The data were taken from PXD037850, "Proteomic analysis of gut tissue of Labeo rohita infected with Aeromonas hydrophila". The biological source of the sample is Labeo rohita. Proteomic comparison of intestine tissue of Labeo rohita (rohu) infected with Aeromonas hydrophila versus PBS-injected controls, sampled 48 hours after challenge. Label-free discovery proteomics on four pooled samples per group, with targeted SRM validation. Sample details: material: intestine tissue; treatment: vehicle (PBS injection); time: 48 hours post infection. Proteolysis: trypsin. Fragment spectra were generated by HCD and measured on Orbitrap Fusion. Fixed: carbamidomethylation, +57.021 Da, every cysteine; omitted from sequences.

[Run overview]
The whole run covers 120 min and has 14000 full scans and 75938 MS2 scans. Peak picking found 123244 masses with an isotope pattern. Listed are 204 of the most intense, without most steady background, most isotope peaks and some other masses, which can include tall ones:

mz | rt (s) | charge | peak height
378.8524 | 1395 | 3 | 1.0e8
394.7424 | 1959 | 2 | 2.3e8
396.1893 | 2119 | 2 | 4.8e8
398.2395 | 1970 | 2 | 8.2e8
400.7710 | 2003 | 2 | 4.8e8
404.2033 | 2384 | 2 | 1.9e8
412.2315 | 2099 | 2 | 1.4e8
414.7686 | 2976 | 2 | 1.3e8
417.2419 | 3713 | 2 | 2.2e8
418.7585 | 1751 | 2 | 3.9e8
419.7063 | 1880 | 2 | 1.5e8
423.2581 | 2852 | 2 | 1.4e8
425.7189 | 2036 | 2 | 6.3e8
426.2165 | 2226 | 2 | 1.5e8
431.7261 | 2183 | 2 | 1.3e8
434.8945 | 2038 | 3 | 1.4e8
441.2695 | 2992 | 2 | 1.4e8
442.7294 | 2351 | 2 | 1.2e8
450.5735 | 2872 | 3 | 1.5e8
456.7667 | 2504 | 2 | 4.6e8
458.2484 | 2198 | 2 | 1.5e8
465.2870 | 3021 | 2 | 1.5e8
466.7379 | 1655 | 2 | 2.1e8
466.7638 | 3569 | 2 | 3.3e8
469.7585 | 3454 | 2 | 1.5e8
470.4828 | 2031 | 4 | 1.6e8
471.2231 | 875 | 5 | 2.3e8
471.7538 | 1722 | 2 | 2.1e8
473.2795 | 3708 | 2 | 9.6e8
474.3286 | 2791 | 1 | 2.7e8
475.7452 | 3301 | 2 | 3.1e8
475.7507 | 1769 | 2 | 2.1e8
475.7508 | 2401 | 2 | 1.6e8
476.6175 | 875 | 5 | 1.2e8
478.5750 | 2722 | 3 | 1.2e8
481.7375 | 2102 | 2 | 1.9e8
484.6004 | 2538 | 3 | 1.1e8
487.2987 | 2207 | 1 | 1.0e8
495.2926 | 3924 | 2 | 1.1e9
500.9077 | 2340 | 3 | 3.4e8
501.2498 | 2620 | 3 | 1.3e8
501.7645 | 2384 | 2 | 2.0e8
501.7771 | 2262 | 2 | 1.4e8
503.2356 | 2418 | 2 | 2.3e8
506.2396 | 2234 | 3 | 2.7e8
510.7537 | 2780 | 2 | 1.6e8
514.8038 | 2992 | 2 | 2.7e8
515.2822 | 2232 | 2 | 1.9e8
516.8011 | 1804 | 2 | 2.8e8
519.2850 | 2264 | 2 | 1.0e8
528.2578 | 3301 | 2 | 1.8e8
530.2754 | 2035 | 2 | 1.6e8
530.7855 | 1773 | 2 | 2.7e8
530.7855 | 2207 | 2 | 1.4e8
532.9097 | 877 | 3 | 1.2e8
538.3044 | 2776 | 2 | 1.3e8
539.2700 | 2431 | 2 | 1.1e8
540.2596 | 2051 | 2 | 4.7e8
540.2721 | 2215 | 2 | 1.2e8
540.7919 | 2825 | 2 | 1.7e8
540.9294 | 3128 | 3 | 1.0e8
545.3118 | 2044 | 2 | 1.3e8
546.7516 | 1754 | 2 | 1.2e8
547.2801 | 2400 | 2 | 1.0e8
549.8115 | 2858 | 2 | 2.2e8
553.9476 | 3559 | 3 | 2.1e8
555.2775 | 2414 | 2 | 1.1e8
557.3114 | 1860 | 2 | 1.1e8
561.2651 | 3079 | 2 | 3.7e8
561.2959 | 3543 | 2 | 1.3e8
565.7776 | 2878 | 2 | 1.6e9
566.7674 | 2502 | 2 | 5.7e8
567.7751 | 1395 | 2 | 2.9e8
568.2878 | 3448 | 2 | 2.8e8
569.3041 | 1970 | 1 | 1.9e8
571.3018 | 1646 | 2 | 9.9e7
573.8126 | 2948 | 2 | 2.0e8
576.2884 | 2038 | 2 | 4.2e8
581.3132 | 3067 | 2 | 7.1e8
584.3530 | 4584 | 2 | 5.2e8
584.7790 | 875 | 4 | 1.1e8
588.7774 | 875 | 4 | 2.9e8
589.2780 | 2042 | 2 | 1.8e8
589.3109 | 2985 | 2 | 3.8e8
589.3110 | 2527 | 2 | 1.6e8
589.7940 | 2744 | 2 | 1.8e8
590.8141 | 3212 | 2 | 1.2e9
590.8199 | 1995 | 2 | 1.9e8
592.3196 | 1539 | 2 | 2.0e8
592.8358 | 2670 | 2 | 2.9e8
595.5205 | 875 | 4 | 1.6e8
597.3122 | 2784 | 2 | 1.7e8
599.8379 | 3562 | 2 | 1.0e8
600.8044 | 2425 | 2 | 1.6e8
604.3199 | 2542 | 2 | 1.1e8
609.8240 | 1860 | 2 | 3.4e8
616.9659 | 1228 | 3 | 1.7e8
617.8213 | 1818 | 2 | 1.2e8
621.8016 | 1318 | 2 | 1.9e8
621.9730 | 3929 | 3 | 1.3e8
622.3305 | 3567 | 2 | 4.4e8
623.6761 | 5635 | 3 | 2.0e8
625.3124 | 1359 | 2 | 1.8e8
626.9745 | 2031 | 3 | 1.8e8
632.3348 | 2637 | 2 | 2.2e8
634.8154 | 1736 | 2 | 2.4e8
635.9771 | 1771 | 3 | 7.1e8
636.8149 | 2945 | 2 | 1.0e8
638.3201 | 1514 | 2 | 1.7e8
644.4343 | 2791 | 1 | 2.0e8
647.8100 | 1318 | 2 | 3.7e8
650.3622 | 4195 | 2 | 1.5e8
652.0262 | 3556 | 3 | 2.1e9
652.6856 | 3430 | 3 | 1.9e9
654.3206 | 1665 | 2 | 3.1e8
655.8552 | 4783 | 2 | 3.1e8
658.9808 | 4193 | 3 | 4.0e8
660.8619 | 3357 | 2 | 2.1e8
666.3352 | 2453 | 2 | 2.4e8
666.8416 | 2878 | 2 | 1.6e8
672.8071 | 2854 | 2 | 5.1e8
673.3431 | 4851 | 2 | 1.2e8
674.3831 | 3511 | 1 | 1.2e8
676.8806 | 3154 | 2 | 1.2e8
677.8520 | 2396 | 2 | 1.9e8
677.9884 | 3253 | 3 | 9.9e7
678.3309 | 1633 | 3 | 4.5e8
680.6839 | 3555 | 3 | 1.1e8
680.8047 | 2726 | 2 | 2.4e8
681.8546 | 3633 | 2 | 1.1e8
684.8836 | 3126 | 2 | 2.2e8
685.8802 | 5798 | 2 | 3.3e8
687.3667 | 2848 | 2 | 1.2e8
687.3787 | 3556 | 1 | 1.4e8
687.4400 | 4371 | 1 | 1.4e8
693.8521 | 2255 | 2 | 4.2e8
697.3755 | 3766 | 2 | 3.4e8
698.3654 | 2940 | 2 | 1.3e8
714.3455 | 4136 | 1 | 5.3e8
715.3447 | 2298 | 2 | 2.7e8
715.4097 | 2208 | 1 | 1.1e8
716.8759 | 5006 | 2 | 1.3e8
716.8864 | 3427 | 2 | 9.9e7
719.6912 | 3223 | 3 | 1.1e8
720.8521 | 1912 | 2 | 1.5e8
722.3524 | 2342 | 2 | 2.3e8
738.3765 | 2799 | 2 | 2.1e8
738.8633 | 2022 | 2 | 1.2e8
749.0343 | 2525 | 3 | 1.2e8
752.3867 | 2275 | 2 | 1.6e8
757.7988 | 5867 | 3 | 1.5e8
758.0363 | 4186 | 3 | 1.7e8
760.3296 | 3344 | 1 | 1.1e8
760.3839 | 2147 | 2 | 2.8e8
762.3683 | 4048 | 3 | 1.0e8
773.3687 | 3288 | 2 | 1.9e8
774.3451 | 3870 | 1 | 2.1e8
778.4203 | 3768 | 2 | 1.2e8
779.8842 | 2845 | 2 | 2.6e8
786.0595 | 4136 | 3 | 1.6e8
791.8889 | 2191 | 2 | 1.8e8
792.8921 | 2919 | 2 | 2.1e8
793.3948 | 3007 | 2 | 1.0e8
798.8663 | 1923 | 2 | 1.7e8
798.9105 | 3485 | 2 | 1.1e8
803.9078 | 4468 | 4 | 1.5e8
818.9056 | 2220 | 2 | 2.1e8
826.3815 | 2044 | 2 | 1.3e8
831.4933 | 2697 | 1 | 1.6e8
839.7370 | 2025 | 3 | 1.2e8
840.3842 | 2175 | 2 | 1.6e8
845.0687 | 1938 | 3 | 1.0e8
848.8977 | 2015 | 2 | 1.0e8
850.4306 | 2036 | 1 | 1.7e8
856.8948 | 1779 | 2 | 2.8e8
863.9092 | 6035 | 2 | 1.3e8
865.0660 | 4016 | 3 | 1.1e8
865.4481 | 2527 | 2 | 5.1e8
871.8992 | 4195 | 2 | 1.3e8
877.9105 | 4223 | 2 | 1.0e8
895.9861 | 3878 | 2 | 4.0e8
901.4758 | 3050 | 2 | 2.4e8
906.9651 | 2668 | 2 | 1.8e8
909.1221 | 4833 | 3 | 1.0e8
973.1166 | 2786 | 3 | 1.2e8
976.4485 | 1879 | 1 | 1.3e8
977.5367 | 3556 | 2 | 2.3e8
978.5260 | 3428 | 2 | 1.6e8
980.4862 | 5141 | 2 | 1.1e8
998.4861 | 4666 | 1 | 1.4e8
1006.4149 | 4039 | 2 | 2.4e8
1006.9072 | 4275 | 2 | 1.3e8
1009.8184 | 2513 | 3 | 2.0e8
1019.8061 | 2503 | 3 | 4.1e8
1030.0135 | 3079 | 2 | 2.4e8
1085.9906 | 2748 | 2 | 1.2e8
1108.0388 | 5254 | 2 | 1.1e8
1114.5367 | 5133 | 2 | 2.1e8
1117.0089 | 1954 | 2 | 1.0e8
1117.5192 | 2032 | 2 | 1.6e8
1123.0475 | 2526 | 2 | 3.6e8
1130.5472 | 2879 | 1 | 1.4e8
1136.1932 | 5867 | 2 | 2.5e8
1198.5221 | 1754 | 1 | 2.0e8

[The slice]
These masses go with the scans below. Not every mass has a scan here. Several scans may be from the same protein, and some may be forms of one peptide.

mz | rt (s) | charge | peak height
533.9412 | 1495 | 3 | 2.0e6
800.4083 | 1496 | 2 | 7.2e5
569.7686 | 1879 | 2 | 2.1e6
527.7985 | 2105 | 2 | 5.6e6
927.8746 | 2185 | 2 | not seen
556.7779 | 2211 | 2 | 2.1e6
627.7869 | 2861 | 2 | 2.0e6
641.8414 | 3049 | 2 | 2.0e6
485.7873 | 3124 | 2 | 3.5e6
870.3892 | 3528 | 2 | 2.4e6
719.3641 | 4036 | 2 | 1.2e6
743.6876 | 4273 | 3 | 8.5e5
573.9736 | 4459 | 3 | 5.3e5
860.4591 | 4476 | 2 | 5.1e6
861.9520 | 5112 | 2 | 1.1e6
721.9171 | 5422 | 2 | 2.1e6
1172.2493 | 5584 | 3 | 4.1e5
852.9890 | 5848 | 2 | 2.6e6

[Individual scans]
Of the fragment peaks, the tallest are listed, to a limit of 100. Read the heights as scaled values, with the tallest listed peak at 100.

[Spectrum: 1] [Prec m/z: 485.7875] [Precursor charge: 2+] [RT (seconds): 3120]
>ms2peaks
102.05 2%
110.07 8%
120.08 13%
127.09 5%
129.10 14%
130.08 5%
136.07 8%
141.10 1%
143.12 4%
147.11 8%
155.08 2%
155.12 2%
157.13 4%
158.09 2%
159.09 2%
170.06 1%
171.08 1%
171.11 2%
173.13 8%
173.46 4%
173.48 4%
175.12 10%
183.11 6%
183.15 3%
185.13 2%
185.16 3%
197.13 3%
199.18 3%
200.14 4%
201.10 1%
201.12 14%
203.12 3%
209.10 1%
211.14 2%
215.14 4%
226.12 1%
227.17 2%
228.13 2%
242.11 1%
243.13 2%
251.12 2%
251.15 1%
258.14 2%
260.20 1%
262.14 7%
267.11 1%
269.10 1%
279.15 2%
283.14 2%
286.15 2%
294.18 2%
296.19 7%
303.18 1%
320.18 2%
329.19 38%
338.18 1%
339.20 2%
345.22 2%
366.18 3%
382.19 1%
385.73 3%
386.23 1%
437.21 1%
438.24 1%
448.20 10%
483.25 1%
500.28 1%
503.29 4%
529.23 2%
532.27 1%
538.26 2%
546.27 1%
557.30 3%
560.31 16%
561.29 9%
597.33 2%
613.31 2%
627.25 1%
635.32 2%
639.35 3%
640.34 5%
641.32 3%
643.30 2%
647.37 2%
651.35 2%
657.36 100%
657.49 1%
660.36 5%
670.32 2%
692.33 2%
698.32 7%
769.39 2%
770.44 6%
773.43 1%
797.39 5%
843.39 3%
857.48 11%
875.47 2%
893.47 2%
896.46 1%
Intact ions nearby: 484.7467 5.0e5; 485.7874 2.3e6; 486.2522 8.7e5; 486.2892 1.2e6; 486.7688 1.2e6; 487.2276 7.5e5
Fragment ions: 127.09 -> PG-CO internal, 155.08 -> PG internal, 158.09 -> y1-NH3, 173.13 -> a2, 175.12 -> y1, 183.11 -> b2-H2O, 183.15 -> IP-CO internal, 201.12 -> b2, 211.14 -> IP internal, 242.11 -> PGS internal, 258.14 -> GSL internal, 286.15 -> y2-NH3, 296.19 -> b3-H2O, 303.18 -> y2, 320.18 -> y6-H2O^2+, 329.19 -> y6^2+, 385.73 -> y7^2+, 483.25 -> PGSLQ internal, 503.29 -> y4, 560.31 -> y5, 639.35 -> y6-H2O, 640.34 -> y6-NH3, 657.36 -> y6, 770.44 -> y7, 857.48 -> y8
Sequence: ISIPGSLQR (confidence 0.99)
From: Complement C3-like protein (ROHU_028929, A0A498M2X6)

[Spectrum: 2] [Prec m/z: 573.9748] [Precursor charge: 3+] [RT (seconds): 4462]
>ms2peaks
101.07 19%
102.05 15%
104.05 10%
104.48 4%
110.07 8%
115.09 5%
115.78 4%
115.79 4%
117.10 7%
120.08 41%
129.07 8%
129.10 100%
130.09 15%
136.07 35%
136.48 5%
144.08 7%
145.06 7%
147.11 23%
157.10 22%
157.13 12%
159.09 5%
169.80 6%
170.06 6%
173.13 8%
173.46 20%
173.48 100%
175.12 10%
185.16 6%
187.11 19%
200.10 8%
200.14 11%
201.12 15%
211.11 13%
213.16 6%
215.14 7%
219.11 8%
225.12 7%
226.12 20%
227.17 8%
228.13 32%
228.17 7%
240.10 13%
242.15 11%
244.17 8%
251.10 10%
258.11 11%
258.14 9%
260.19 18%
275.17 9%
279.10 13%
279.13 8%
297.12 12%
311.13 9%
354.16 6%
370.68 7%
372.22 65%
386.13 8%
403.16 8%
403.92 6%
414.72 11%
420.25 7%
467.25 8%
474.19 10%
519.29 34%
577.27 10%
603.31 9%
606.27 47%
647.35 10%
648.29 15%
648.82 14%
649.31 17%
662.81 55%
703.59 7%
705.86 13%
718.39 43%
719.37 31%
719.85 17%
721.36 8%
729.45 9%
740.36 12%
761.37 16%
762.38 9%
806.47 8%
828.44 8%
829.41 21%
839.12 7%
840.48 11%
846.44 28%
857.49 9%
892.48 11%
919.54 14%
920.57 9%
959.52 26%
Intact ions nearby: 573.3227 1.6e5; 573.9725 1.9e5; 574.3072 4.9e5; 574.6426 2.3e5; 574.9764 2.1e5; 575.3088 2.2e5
Fragment ions: 101.07 -> Imm-Q, 102.05 -> Imm-E, 120.08 -> Imm-F, 129.10 -> a2, 130.09 -> y1-NH3, 136.07 -> Imm-Y, 147.11 -> y1, 157.10 -> b2, 258.14 -> a3, 275.17 -> y2, 372.22 -> y3, 519.29 -> y4, 577.27 -> b5, 647.35 -> y5, 648.29 -> b6, 718.39 -> y6, 761.37 -> b7, 829.41 -> y7-NH3, 846.44 -> y7, 959.52 -> y8
Sequence: GVEQYAILQAQFPQK (confidence 0.99)
From: Complement C3-like protein (ROHU_028929, A0A498M2X6)

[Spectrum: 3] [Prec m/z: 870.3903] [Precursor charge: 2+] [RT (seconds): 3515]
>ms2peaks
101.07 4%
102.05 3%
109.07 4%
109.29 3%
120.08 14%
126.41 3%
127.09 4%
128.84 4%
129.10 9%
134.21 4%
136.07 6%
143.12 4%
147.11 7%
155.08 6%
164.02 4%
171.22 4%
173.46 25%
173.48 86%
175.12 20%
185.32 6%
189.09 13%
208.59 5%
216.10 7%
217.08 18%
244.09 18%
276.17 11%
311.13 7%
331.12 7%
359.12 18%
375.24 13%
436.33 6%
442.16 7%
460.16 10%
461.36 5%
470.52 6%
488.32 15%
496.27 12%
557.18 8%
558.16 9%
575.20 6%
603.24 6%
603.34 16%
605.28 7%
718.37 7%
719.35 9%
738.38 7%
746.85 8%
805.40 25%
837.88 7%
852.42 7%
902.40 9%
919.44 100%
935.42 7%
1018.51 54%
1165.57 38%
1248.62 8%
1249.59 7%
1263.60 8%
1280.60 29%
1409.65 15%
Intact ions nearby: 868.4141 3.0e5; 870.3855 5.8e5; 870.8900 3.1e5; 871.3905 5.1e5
Fragment ions: 102.05 -> Imm-E, 120.08 -> Imm-F, 175.12 -> y1, 189.09 -> a2, 216.10 -> EN-CO internal, 217.08 -> b2, 244.09 -> EN internal, 276.17 -> y2, 331.12 -> b3, 359.12 -> NED internal, 375.24 -> y3, 442.16 -> b4-H2O, 460.16 -> b4, 488.32 -> y4, 557.18 -> b5-H2O, 558.16 -> b5-NH3, 575.20 -> b5, 603.34 -> y5, 718.37 -> y6, 805.40 -> y7, 902.40 -> y8-NH3, 919.44 -> y8, 1018.51 -> y9, 1165.57 -> y10, 1263.60 -> y11-NH3, 1280.60 -> y11, 1409.65 -> y12
Sequence: SENEDFVNSDDIVTR (confidence 0.99)
From: Complement C3-like protein (ROHU_028929, A0A498M2X6)

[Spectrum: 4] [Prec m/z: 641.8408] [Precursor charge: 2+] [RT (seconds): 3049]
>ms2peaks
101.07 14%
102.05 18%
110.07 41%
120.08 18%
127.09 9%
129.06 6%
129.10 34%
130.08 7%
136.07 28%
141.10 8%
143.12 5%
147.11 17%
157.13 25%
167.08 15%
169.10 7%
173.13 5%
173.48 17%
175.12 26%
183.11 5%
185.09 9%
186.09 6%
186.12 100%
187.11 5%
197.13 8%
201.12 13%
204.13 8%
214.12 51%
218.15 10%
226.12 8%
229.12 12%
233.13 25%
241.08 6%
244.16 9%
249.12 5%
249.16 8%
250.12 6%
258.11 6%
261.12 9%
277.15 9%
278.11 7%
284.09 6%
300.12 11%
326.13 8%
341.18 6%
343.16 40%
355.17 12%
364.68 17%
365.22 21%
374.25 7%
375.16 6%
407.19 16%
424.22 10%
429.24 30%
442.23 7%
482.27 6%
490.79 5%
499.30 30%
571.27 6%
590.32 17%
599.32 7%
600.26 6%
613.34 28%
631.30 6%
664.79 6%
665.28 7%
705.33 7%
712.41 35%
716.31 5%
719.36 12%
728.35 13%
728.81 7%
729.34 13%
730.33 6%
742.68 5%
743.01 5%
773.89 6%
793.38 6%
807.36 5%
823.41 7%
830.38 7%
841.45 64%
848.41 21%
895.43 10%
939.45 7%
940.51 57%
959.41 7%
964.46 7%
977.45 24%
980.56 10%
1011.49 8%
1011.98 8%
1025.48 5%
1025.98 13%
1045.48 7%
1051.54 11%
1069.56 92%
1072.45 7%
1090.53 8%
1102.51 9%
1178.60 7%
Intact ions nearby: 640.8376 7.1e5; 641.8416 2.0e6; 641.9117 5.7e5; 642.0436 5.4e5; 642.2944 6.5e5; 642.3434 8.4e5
Fragment ions: 102.05 -> Imm-E, 175.12 -> y1, 186.12 -> a2, 201.12 -> VE-CO internal, 214.12 -> b2, 229.12 -> VE internal, 326.13 -> b3-NH3, 343.16 -> b3, 424.22 -> b4-H2O, 442.23 -> b4, 482.27 -> y5-NH3, 499.30 -> y5, 571.27 -> b5, 613.34 -> y6, 712.41 -> y7, 841.45 -> y8, 940.51 -> y9, 1051.54 -> y10-H2O, 1069.56 -> y10
Sequence: NVEVEVNPGGIR (confidence 0.99)
From: Complement C3-like protein (ROHU_028929, A0A498M2X6)
Likely also present: QMEDDRNSLQEQLEEESEAKR (4+, m/z 641.79): 374.25 -> y3, 590.32 -> y5, 719.36 -> y6, 848.41 -> y7, 977.45 -> y8, 1090.53 -> y9

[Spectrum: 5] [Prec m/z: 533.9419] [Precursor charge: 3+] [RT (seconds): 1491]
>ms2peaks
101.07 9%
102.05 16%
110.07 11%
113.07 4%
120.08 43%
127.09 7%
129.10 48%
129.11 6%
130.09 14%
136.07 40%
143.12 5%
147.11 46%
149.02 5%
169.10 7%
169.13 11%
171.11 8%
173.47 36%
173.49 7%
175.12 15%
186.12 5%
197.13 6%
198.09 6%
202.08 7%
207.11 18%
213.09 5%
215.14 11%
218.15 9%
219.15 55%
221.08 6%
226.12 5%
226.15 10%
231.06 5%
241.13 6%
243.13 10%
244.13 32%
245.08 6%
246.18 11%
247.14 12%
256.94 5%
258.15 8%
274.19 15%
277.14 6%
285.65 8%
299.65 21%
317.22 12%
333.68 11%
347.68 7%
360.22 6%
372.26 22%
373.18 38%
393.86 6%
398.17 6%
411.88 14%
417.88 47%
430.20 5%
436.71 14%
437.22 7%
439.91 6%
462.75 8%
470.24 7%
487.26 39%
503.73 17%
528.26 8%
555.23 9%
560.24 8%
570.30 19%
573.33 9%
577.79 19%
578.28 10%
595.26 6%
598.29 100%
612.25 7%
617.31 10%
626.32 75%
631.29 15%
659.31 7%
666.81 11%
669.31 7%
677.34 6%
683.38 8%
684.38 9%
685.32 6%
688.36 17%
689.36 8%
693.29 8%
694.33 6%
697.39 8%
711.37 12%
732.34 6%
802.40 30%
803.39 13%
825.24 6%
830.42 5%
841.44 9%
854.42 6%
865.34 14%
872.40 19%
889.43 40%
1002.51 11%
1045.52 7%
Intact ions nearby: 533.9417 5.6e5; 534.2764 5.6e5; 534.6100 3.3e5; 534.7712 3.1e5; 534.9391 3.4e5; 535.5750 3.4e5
Fragment ions: 101.07 -> Imm-Q, 129.10 -> y1-H2O, 129.11 -> Imm-R, 130.09 -> y1-NH3, 147.11 -> y1, 241.13 -> b2-NH3, 246.18 -> y2, 258.15 -> b2, 299.65 -> b5^2+, 317.22 -> y3, 347.68 -> b6-NH3^2+, 373.18 -> b3, 436.71 -> y8-NH3^2+, 470.24 -> b4, 528.26 -> prec-NH3^3+, 570.30 -> a5, 573.33 -> y5, 598.29 -> b5, 669.31 -> b12-NH3^2+, 683.38 -> a6, 688.36 -> y6, 711.37 -> b6, 802.40 -> y7, 872.40 -> y8-NH3, 889.43 -> y8, 1002.51 -> y9
Sequence: TRDPQLSNDQQAVK (confidence 0.99)
From: Complement C3-like protein (ROHU_028929, A0A498M2X6)

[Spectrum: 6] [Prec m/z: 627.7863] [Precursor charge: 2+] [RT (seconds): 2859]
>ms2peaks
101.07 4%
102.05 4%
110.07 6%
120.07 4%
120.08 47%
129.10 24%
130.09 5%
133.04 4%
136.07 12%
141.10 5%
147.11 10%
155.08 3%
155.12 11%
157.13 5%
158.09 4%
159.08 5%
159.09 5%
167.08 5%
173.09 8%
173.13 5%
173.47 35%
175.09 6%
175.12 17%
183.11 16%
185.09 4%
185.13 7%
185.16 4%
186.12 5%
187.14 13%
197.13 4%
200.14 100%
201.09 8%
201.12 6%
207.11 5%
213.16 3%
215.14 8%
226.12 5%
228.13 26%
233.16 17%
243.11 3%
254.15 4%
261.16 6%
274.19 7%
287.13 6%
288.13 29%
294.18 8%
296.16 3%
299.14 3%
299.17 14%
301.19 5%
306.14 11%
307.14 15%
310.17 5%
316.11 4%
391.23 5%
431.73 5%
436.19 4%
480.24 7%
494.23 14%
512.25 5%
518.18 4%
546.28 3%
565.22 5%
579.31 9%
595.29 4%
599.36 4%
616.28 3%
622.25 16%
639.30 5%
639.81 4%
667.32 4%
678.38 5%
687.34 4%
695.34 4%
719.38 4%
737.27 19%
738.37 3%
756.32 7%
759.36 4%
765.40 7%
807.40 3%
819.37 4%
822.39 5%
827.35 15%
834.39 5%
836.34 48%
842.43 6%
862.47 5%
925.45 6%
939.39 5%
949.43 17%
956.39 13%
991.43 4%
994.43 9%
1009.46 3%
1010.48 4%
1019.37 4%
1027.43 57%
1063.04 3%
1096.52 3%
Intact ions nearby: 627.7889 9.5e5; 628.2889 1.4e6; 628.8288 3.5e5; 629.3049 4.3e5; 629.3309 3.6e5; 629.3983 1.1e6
Fragment ions: 102.05 -> Imm-E, 120.08 -> Imm-F, 129.10 -> y1-H2O, 130.09 -> y1-NH3, 133.04 -> Imm-C(cam), 147.11 -> y1, 159.08 -> b2, 288.13 -> b3-H2O, 306.14 -> b3, 307.14 -> y2, 316.11 -> GEE internal, 436.19 -> y3, 565.22 -> y4, 622.25 -> y5, 737.27 -> y6, 836.34 -> y7, 949.43 -> y8
Sequence: ASFIVDGEECK (confidence 0.99)
From: Complement C3-like protein (ROHU_028929, A0A498M2X6)

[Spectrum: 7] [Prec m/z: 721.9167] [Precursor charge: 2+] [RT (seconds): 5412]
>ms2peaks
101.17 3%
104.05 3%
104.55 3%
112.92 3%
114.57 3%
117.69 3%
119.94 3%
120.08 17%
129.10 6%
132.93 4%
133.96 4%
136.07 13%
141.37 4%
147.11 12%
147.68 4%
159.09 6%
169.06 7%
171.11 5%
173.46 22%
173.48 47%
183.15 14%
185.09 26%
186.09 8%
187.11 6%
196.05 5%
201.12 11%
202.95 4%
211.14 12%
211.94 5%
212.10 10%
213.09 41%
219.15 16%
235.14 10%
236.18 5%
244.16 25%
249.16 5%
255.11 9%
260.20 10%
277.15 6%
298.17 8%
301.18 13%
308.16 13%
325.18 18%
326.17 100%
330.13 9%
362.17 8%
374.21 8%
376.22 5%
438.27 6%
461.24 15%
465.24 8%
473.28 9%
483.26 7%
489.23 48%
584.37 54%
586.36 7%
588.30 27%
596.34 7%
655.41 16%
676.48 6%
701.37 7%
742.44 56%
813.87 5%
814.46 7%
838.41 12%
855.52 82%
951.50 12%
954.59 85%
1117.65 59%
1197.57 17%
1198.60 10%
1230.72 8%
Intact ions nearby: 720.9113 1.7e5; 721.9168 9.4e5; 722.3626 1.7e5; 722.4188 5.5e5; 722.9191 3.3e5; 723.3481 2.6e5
Fragment ions: 129.10 -> y1-H2O, 136.07 -> Imm-Y, 147.11 -> y1, 183.15 -> PL-CO internal, 185.09 -> a2, 201.12 -> LS internal, 211.14 -> PL internal, 212.10 -> PN internal, 213.09 -> b2, 249.16 -> LY-CO internal, 260.20 -> y2, 277.15 -> LY internal, 298.17 -> a3, 308.16 -> b3-H2O, 325.18 -> PNI internal, 326.17 -> b3, 374.21 -> PLY internal, 376.22 -> LYV internal, 461.24 -> a4, 473.28 -> PLYV internal, 489.23 -> b4, 584.37 -> y5, 586.36 -> PLYVL internal, 588.30 -> b5, 655.41 -> y6, 742.44 -> y7, 855.52 -> y8, 954.59 -> y9, 1117.65 -> y10
Sequence: DPLYVLSAPNILK (confidence 0.99)
From: Complement C3-like protein (ROHU_028929, A0A498M2X6)

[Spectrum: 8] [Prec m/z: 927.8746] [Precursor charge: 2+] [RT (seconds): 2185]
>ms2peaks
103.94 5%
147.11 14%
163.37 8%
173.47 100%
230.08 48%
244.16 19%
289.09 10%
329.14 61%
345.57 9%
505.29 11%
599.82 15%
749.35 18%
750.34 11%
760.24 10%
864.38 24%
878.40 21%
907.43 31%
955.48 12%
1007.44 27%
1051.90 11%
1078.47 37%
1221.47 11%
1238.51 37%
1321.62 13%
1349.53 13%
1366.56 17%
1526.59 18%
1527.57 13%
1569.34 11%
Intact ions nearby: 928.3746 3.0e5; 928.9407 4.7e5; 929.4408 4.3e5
Fragment ions: 147.11 -> y1, 230.08 -> b2, 289.09 -> CQ internal, 329.14 -> b3, 749.35 -> y6, 760.24 -> b6-NH3, 878.40 -> y7, 1007.44 -> y8, 1078.47 -> y9, 1221.47 -> y10-NH3, 1238.51 -> y10, 1349.53 -> y11-NH3, 1366.56 -> y11, 1526.59 -> y12
Sequence: NDVCQCAEENCSLQK (confidence 0.99)
From: Complement C3-like protein (ROHU_028929, A0A498M2X6)

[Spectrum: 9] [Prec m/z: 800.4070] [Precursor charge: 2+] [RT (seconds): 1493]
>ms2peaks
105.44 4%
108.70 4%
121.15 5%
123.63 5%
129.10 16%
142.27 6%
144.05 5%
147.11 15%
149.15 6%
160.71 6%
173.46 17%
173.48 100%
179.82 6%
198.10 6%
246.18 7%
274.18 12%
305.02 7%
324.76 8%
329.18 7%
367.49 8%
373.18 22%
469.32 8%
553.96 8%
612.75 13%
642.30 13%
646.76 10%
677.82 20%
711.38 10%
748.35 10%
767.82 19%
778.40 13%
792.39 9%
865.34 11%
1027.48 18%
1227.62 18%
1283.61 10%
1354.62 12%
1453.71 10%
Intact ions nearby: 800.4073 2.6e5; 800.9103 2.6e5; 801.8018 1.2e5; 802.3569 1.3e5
Same neutral mass as scan 5, in a different charge state and at about the same time. Recurring here: that scan's b3, b6, y1 and y2.
Fragment ions: 129.10 -> y1-H2O, 147.11 -> y1, 246.18 -> y2, 329.18 -> QLS internal, 373.18 -> b3, 642.30 -> b11^2+, 677.82 -> b12^2+, 711.38 -> b6, 1027.48 -> b9, 1227.62 -> y11, 1283.61 -> b11, 1354.62 -> b12, 1453.71 -> b13
Sequence: TRDPQLSNDQQAVK (confidence 0.90)
From: Complement C3-like protein (ROHU_028929, A0A498M2X6)

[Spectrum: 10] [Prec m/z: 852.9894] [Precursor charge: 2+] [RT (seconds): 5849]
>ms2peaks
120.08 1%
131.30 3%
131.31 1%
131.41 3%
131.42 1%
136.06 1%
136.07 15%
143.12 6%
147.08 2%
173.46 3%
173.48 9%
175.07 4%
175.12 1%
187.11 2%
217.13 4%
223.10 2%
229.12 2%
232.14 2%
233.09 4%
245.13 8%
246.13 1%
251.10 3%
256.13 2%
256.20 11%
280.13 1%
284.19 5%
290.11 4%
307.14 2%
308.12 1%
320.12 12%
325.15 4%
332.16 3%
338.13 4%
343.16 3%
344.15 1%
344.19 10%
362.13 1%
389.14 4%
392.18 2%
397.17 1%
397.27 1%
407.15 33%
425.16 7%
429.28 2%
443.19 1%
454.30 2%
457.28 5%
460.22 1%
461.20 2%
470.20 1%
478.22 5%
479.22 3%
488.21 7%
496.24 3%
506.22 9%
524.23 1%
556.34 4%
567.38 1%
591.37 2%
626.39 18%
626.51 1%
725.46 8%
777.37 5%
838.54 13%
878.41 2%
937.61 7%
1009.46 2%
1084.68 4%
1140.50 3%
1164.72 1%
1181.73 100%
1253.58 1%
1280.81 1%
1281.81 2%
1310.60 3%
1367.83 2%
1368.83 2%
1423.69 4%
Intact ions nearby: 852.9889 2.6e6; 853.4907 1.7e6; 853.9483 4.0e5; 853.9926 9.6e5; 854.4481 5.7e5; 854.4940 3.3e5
Fragment ions: 120.08 -> Imm-F, 136.07 -> Imm-Y, 147.08 -> a2, 175.07 -> b2, 175.12 -> y1, 187.11 -> SV internal, 217.13 -> PF-CO internal, 223.10 -> SY-CO internal, 232.14 -> y2, 233.09 -> SY-H2O internal, 245.13 -> PF internal, 251.10 -> SY internal, 320.12 -> b3-H2O, 338.13 -> b3, 344.19 -> VPF internal, 397.17 -> a4, 407.15 -> b4-H2O, 425.16 -> b4, 457.28 -> PFVI internal, 496.24 -> a5, 506.22 -> b5-H2O, 524.23 -> b5, 556.34 -> PFVIV internal, 591.37 -> y11^2+, 626.39 -> y6, 725.46 -> y7, 838.54 -> y8, 937.61 -> y9, 1084.68 -> y10, 1181.73 -> y11, 1280.81 -> y12, 1281.81 -> y12 iso1, 1367.83 -> y13, 1368.83 -> y13 iso1
Sequence: SSYSVPFVIVPLALGR (confidence 0.99)
From: Complement C3-like protein (ROHU_028929, A0A498M2X6)

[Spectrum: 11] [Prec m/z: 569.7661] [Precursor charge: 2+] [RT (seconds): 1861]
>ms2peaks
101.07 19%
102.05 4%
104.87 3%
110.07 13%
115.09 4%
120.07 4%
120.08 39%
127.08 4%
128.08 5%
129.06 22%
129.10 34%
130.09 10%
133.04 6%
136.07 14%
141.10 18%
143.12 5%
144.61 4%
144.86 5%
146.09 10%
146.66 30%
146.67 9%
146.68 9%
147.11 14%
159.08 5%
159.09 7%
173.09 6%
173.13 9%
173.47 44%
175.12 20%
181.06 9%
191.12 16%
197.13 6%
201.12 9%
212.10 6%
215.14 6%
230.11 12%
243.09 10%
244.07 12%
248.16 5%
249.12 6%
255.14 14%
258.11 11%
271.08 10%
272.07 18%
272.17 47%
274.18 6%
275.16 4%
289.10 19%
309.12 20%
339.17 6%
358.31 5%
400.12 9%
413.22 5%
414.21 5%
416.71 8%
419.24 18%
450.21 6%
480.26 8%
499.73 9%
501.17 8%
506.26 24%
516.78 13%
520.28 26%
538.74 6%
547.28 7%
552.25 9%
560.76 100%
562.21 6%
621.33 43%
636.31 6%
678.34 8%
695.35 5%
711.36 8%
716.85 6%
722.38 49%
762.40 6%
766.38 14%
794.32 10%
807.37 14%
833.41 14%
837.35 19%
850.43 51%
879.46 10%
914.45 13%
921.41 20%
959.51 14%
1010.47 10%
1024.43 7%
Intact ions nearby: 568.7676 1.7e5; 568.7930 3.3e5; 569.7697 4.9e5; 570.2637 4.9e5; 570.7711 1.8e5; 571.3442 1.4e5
Fragment ions: 101.07 -> a1, 120.08 -> Imm-F, 133.04 -> Imm-C(cam), 175.12 -> y1, 212.10 -> QT-H2O internal, 230.11 -> QT internal, 249.12 -> TF internal, 255.14 -> y2-NH3, 271.08 -> b2-H2O, 272.07 -> b2-NH3, 272.17 -> y2, 289.10 -> b2, 400.12 -> b3-NH3, 416.71 -> y7-H2O^2+, 419.24 -> y3, 501.17 -> b4-NH3, 520.28 -> y4, 560.76 -> prec-H2O^2+, 621.33 -> y5, 722.38 -> y6, 833.41 -> y7-NH3, 850.43 -> y7, 1010.47 -> y8
Sequence: QCQTTTFPR (confidence 0.90)
From: Complement C3-like protein (ROHU_028929, A0A498M2X6)

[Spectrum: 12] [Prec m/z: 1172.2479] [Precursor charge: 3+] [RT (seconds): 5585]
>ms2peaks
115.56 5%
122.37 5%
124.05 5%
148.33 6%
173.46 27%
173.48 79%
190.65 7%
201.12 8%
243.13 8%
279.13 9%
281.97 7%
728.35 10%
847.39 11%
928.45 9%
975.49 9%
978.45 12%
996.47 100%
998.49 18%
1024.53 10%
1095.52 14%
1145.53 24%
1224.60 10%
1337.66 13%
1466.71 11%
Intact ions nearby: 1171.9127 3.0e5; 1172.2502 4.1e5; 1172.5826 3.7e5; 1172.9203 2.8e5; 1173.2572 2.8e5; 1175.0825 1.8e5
Fragment ions: 201.12 -> a2, 243.13 -> EI internal, 728.35 -> y6, 975.49 -> b10, 978.45 -> y9-H2O, 996.47 -> y9, 1024.53 -> b19^2+, 1224.60 -> y11, 1337.66 -> y12, 1466.71 -> y13
Sequence: EVTSASVSLTPDKNYQDLVEIEVPGNAFSFEK at M+1 (confidence 0.55)
From: Complement C3-like protein (ROHU_028929, A0A498M2X6), if the peptide is right

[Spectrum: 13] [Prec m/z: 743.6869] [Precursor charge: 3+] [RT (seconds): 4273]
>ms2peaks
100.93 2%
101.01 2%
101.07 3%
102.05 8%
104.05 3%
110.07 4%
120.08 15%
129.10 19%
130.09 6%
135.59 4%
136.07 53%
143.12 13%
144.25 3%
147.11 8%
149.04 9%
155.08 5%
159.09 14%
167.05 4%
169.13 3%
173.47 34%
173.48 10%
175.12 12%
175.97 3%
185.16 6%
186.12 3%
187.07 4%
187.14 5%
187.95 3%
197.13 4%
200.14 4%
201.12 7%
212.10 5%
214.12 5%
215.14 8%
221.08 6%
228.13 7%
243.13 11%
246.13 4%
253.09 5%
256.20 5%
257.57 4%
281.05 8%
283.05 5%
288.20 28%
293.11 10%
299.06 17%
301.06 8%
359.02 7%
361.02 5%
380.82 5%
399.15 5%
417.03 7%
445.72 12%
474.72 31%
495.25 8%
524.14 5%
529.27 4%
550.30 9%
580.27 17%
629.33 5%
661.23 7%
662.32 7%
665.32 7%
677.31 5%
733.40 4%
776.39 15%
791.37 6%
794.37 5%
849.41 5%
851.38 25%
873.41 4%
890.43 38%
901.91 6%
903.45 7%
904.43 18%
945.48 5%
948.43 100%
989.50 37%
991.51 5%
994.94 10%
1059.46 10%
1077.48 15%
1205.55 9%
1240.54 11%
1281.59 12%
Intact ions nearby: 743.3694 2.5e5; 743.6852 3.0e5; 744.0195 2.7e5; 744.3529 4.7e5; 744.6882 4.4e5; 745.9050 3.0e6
Fragment ions: 102.05 -> Imm-E, 110.07 -> Imm-H, 120.08 -> Imm-F, 136.07 -> Imm-Y, 155.08 -> PG internal, 169.13 -> PV-CO internal, 175.12 -> y1, 186.12 -> VN-CO internal, 187.07 -> GE internal, 197.13 -> PV internal, 201.12 -> a2, 214.12 -> VN internal, 253.09 -> HD internal, 288.20 -> y2, 293.11 -> YE internal, 399.15 -> PGED internal, 445.72 -> b8^2+, 474.72 -> y8^2+, 495.25 -> b9^2+, 550.30 -> y4, 580.27 -> b5, 665.32 -> y5, 677.31 -> b6, 776.39 -> b7, 794.37 -> y6, 851.38 -> y7, 873.41 -> b8-NH3, 890.43 -> b8, 948.43 -> y8, 989.50 -> b9, 1059.46 -> y9-H2O, 1077.48 -> y9, 1240.54 -> y10
Sequence: VEVHDPVNVYEPGEDFDLR (confidence 0.99)
From: Complement C3-like protein (ROHU_028929, A0A498M2X6)

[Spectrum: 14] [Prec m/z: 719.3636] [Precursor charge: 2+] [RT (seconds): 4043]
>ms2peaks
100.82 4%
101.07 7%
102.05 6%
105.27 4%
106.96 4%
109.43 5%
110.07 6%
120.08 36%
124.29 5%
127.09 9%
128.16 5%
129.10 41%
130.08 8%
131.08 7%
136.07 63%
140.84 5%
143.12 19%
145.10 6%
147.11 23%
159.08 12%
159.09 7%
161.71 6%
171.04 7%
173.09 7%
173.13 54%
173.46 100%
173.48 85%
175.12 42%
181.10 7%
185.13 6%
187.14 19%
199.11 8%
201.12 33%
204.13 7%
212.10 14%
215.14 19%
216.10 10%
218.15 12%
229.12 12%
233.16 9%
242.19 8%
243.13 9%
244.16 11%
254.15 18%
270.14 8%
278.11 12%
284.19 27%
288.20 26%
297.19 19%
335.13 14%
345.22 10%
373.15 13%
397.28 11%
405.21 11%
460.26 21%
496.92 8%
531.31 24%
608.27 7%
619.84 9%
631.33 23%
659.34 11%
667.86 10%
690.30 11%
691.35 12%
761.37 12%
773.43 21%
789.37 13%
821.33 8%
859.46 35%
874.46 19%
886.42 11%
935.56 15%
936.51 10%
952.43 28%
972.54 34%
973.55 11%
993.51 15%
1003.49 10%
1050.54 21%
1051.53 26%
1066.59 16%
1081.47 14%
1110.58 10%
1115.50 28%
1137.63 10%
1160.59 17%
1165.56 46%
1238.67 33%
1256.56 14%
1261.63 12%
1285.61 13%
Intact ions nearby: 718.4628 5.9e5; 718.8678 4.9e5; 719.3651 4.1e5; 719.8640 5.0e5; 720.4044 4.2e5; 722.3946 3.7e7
Fragment ions: 101.07 -> Imm-Q, 136.07 -> Imm-Y, 175.12 -> y1, 278.11 -> b2, 288.20 -> y2, 335.13 -> b3, 659.34 -> y5, 859.46 -> y7, 972.54 -> y8, 1160.59 -> y10
Sequence: YNGMLSLQQDLR (confidence 0.99)
From: Complement C3-like protein (ROHU_028929, A0A498M2X6)

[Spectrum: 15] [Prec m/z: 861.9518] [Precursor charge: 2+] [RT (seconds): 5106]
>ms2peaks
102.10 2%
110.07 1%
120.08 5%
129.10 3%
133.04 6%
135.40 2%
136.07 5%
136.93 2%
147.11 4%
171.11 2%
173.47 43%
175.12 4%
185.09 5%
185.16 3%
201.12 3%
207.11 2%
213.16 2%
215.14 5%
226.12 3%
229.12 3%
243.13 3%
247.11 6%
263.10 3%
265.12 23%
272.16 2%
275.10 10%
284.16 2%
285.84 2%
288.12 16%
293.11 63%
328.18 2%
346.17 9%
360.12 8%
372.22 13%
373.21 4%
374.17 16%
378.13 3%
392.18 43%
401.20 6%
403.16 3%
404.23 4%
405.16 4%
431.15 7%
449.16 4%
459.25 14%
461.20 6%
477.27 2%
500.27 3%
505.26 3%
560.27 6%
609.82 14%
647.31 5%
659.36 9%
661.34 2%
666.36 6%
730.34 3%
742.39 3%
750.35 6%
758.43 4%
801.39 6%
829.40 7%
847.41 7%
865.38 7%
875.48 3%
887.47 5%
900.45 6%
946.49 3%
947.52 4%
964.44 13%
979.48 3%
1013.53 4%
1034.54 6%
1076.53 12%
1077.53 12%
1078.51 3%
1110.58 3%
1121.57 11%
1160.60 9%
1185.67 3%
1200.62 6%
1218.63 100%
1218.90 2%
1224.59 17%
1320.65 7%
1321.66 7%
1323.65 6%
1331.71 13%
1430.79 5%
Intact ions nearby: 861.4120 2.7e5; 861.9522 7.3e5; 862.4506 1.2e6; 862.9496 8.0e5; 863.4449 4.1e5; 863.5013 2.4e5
Fragment ions: 120.08 -> Imm-F, 129.10 -> y1-H2O, 136.07 -> Imm-Y, 147.11 -> y1, 185.09 -> PS internal, 185.16 -> VL-CO internal, 201.12 -> SL internal, 213.16 -> VL internal, 226.12 -> PQ internal, 229.12 -> EV internal, 265.12 -> a2, 275.10 -> b2-H2O, 293.11 -> b2, 372.22 -> y3, 374.17 -> b3-H2O, 392.18 -> b3, 459.25 -> y4, 461.20 -> PSFE internal, 477.27 -> a4, 505.26 -> b4, 560.27 -> PSFEV internal, 609.82 -> y11^2+, 659.36 -> y6, 666.36 -> y12^2+, 758.43 -> y7, 887.47 -> y8, 1034.54 -> y9, 1121.57 -> y10, 1200.62 -> y11-H2O, 1218.63 -> y11, 1331.71 -> y12, 1430.79 -> y13
Sequence: EYVLPSFEVSLSPQK (confidence 0.99)
From: Complement C3-like protein (ROHU_028929, A0A498M2X6)
Likely also present: TADIVFLVDGSM[+15.9949]NLGR (2+, m/z 862.44): 175.12 -> y1, 288.12 -> b3, 401.20 -> b4, 500.27 -> b5, 750.35 -> y7, 865.38 -> y8, 964.44 -> y9, 1077.53 -> y10, 1224.59 -> y11

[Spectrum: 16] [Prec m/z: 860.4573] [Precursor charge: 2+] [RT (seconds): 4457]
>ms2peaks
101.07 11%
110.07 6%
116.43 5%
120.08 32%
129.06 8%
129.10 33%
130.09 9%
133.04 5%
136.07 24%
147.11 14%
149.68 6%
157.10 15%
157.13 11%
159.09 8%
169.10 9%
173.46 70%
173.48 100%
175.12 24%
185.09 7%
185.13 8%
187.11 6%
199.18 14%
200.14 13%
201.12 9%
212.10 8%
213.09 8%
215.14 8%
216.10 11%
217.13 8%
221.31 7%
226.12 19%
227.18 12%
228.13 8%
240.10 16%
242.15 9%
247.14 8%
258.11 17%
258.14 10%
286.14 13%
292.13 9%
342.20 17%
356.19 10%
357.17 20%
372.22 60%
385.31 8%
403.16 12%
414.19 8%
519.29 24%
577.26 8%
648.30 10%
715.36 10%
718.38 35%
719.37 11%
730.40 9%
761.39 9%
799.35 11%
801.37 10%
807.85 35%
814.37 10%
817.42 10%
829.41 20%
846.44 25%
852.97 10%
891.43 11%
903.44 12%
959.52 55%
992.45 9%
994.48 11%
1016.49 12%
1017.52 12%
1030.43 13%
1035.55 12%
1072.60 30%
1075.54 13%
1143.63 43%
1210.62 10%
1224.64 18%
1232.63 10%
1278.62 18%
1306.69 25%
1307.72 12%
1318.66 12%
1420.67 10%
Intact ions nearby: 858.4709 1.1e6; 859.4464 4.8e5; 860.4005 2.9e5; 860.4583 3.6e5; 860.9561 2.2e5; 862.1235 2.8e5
The same neutral mass as scan 2, at another charge and at about the same time. Shared peaks include scan 2's b6, b7, y1, y3, y4, y6, y7 and y8.
Fragment ions: 101.07 -> Imm-Q, 120.08 -> Imm-F, 129.10 -> a2, 130.09 -> y1-NH3, 136.07 -> Imm-Y, 147.11 -> y1, 157.10 -> b2, 258.14 -> a3, 286.14 -> b3, 357.17 -> VEQ internal, 372.22 -> y3, 414.19 -> b4, 519.29 -> y4, 577.26 -> b5, 648.30 -> b6, 718.38 -> y6, 761.39 -> b7, 829.41 -> y7-NH3, 846.44 -> y7, 959.52 -> y8, 1072.60 -> y9, 1143.63 -> y10, 1306.69 -> y11
Sequence: GVEQYAILQAQFPQK (confidence 0.99)
From: Complement C3-like protein (ROHU_028929, A0A498M2X6)

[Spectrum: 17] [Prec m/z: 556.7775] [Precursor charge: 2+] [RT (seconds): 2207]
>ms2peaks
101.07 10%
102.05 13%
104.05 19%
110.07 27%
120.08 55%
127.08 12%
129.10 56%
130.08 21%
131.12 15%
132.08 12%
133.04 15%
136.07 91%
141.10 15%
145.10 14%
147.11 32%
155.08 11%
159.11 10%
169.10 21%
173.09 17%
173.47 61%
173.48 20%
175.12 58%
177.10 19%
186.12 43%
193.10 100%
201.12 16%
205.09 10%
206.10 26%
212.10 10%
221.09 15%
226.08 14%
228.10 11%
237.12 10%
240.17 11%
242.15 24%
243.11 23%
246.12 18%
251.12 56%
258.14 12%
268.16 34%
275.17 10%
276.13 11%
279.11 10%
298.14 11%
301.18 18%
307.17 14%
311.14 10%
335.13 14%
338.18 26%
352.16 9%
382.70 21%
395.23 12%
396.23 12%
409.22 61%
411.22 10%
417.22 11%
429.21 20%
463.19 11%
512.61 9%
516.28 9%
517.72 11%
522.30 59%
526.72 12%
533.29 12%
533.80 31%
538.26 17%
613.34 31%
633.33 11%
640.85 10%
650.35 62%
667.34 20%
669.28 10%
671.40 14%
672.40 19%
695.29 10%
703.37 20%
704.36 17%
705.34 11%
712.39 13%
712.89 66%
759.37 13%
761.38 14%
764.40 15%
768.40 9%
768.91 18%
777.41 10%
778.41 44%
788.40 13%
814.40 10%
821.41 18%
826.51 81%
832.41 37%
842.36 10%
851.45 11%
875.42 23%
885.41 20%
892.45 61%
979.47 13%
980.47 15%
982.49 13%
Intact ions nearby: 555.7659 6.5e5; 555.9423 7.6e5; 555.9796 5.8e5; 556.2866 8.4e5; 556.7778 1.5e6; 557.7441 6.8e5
Fragment ions: 101.07 -> Imm-Q, 136.07 -> Imm-Y, 175.12 -> y1, 193.10 -> a2, 221.09 -> b2, 335.13 -> b3, 338.18 -> y2, 409.22 -> y3, 463.19 -> b4, 522.30 -> y4, 633.33 -> y5-NH3, 650.35 -> y5, 761.38 -> y6-NH3, 778.41 -> y6, 875.42 -> y7-NH3, 892.45 -> y7
Sequence: GYNQQLAYR (confidence 0.99)
From: Complement C3-like protein (ROHU_028929, A0A498M2X6)

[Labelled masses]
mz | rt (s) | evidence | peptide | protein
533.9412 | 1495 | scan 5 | TRDPQLSNDQQAVK | Complement C3-like protein (A0A498M2X6)
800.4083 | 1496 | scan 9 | TRDPQLSNDQQAVK | Complement C3-like protein (A0A498M2X6)
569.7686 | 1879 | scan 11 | QCQTTTFPR | Complement C3-like protein (A0A498M2X6)
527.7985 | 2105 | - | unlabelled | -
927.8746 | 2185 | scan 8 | NDVCQCAEENCSLQK | Complement C3-like protein (A0A498M2X6)
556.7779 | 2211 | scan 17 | GYNQQLAYR | Complement C3-like protein (A0A498M2X6)
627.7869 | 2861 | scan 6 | ASFIVDGEECK | Complement C3-like protein (A0A498M2X6)
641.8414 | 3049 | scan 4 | NVEVEVNPGGIR | Complement C3-like protein (A0A498M2X6)
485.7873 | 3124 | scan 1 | ISIPGSLQR | Complement C3-like protein (A0A498M2X6)
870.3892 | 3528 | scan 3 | SENEDFVNSDDIVTR | Complement C3-like protein (A0A498M2X6)
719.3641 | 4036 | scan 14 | YNGMLSLQQDLR | Complement C3-like protein (A0A498M2X6)
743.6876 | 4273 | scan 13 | VEVHDPVNVYEPGEDFDLR | Complement C3-like protein (A0A498M2X6)
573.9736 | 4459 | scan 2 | GVEQYAILQAQFPQK | Complement C3-like protein (A0A498M2X6)
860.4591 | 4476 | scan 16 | GVEQYAILQAQFPQK | Complement C3-like protein (A0A498M2X6)
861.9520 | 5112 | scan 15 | EYVLPSFEVSLSPQK | Complement C3-like protein (A0A498M2X6)
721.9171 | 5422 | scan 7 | DPLYVLSAPNILK | Complement C3-like protein (A0A498M2X6)
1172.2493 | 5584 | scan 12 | EVTSASVSLTPDKNYQDLVEIEVPGNAFSFEK at M+1 (uncertain) | Complement C3-like protein (A0A498M2X6), if the peptide is right
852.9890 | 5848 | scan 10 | SSYSVPFVIVPLALGR | Complement C3-like protein (A0A498M2X6)

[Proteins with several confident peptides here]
- Scans 1, 2, 3, 4, 5, 6, 7, 8, 9, 10, 11, 13, 14, 15, 16 and 17: 14 peptides of Complement C3-like protein (ROHU_028929, A0A498M2X6). These scans cover residues 22-34, 100-114, 224-238, 280-288, 382-393, 421-434, 553-571, 673-683, 709-723, 746-754, 855-870, 1011-1019, 1352-1366 and 1490-1501 of its 1505 residues. Scan 12 may belong here too.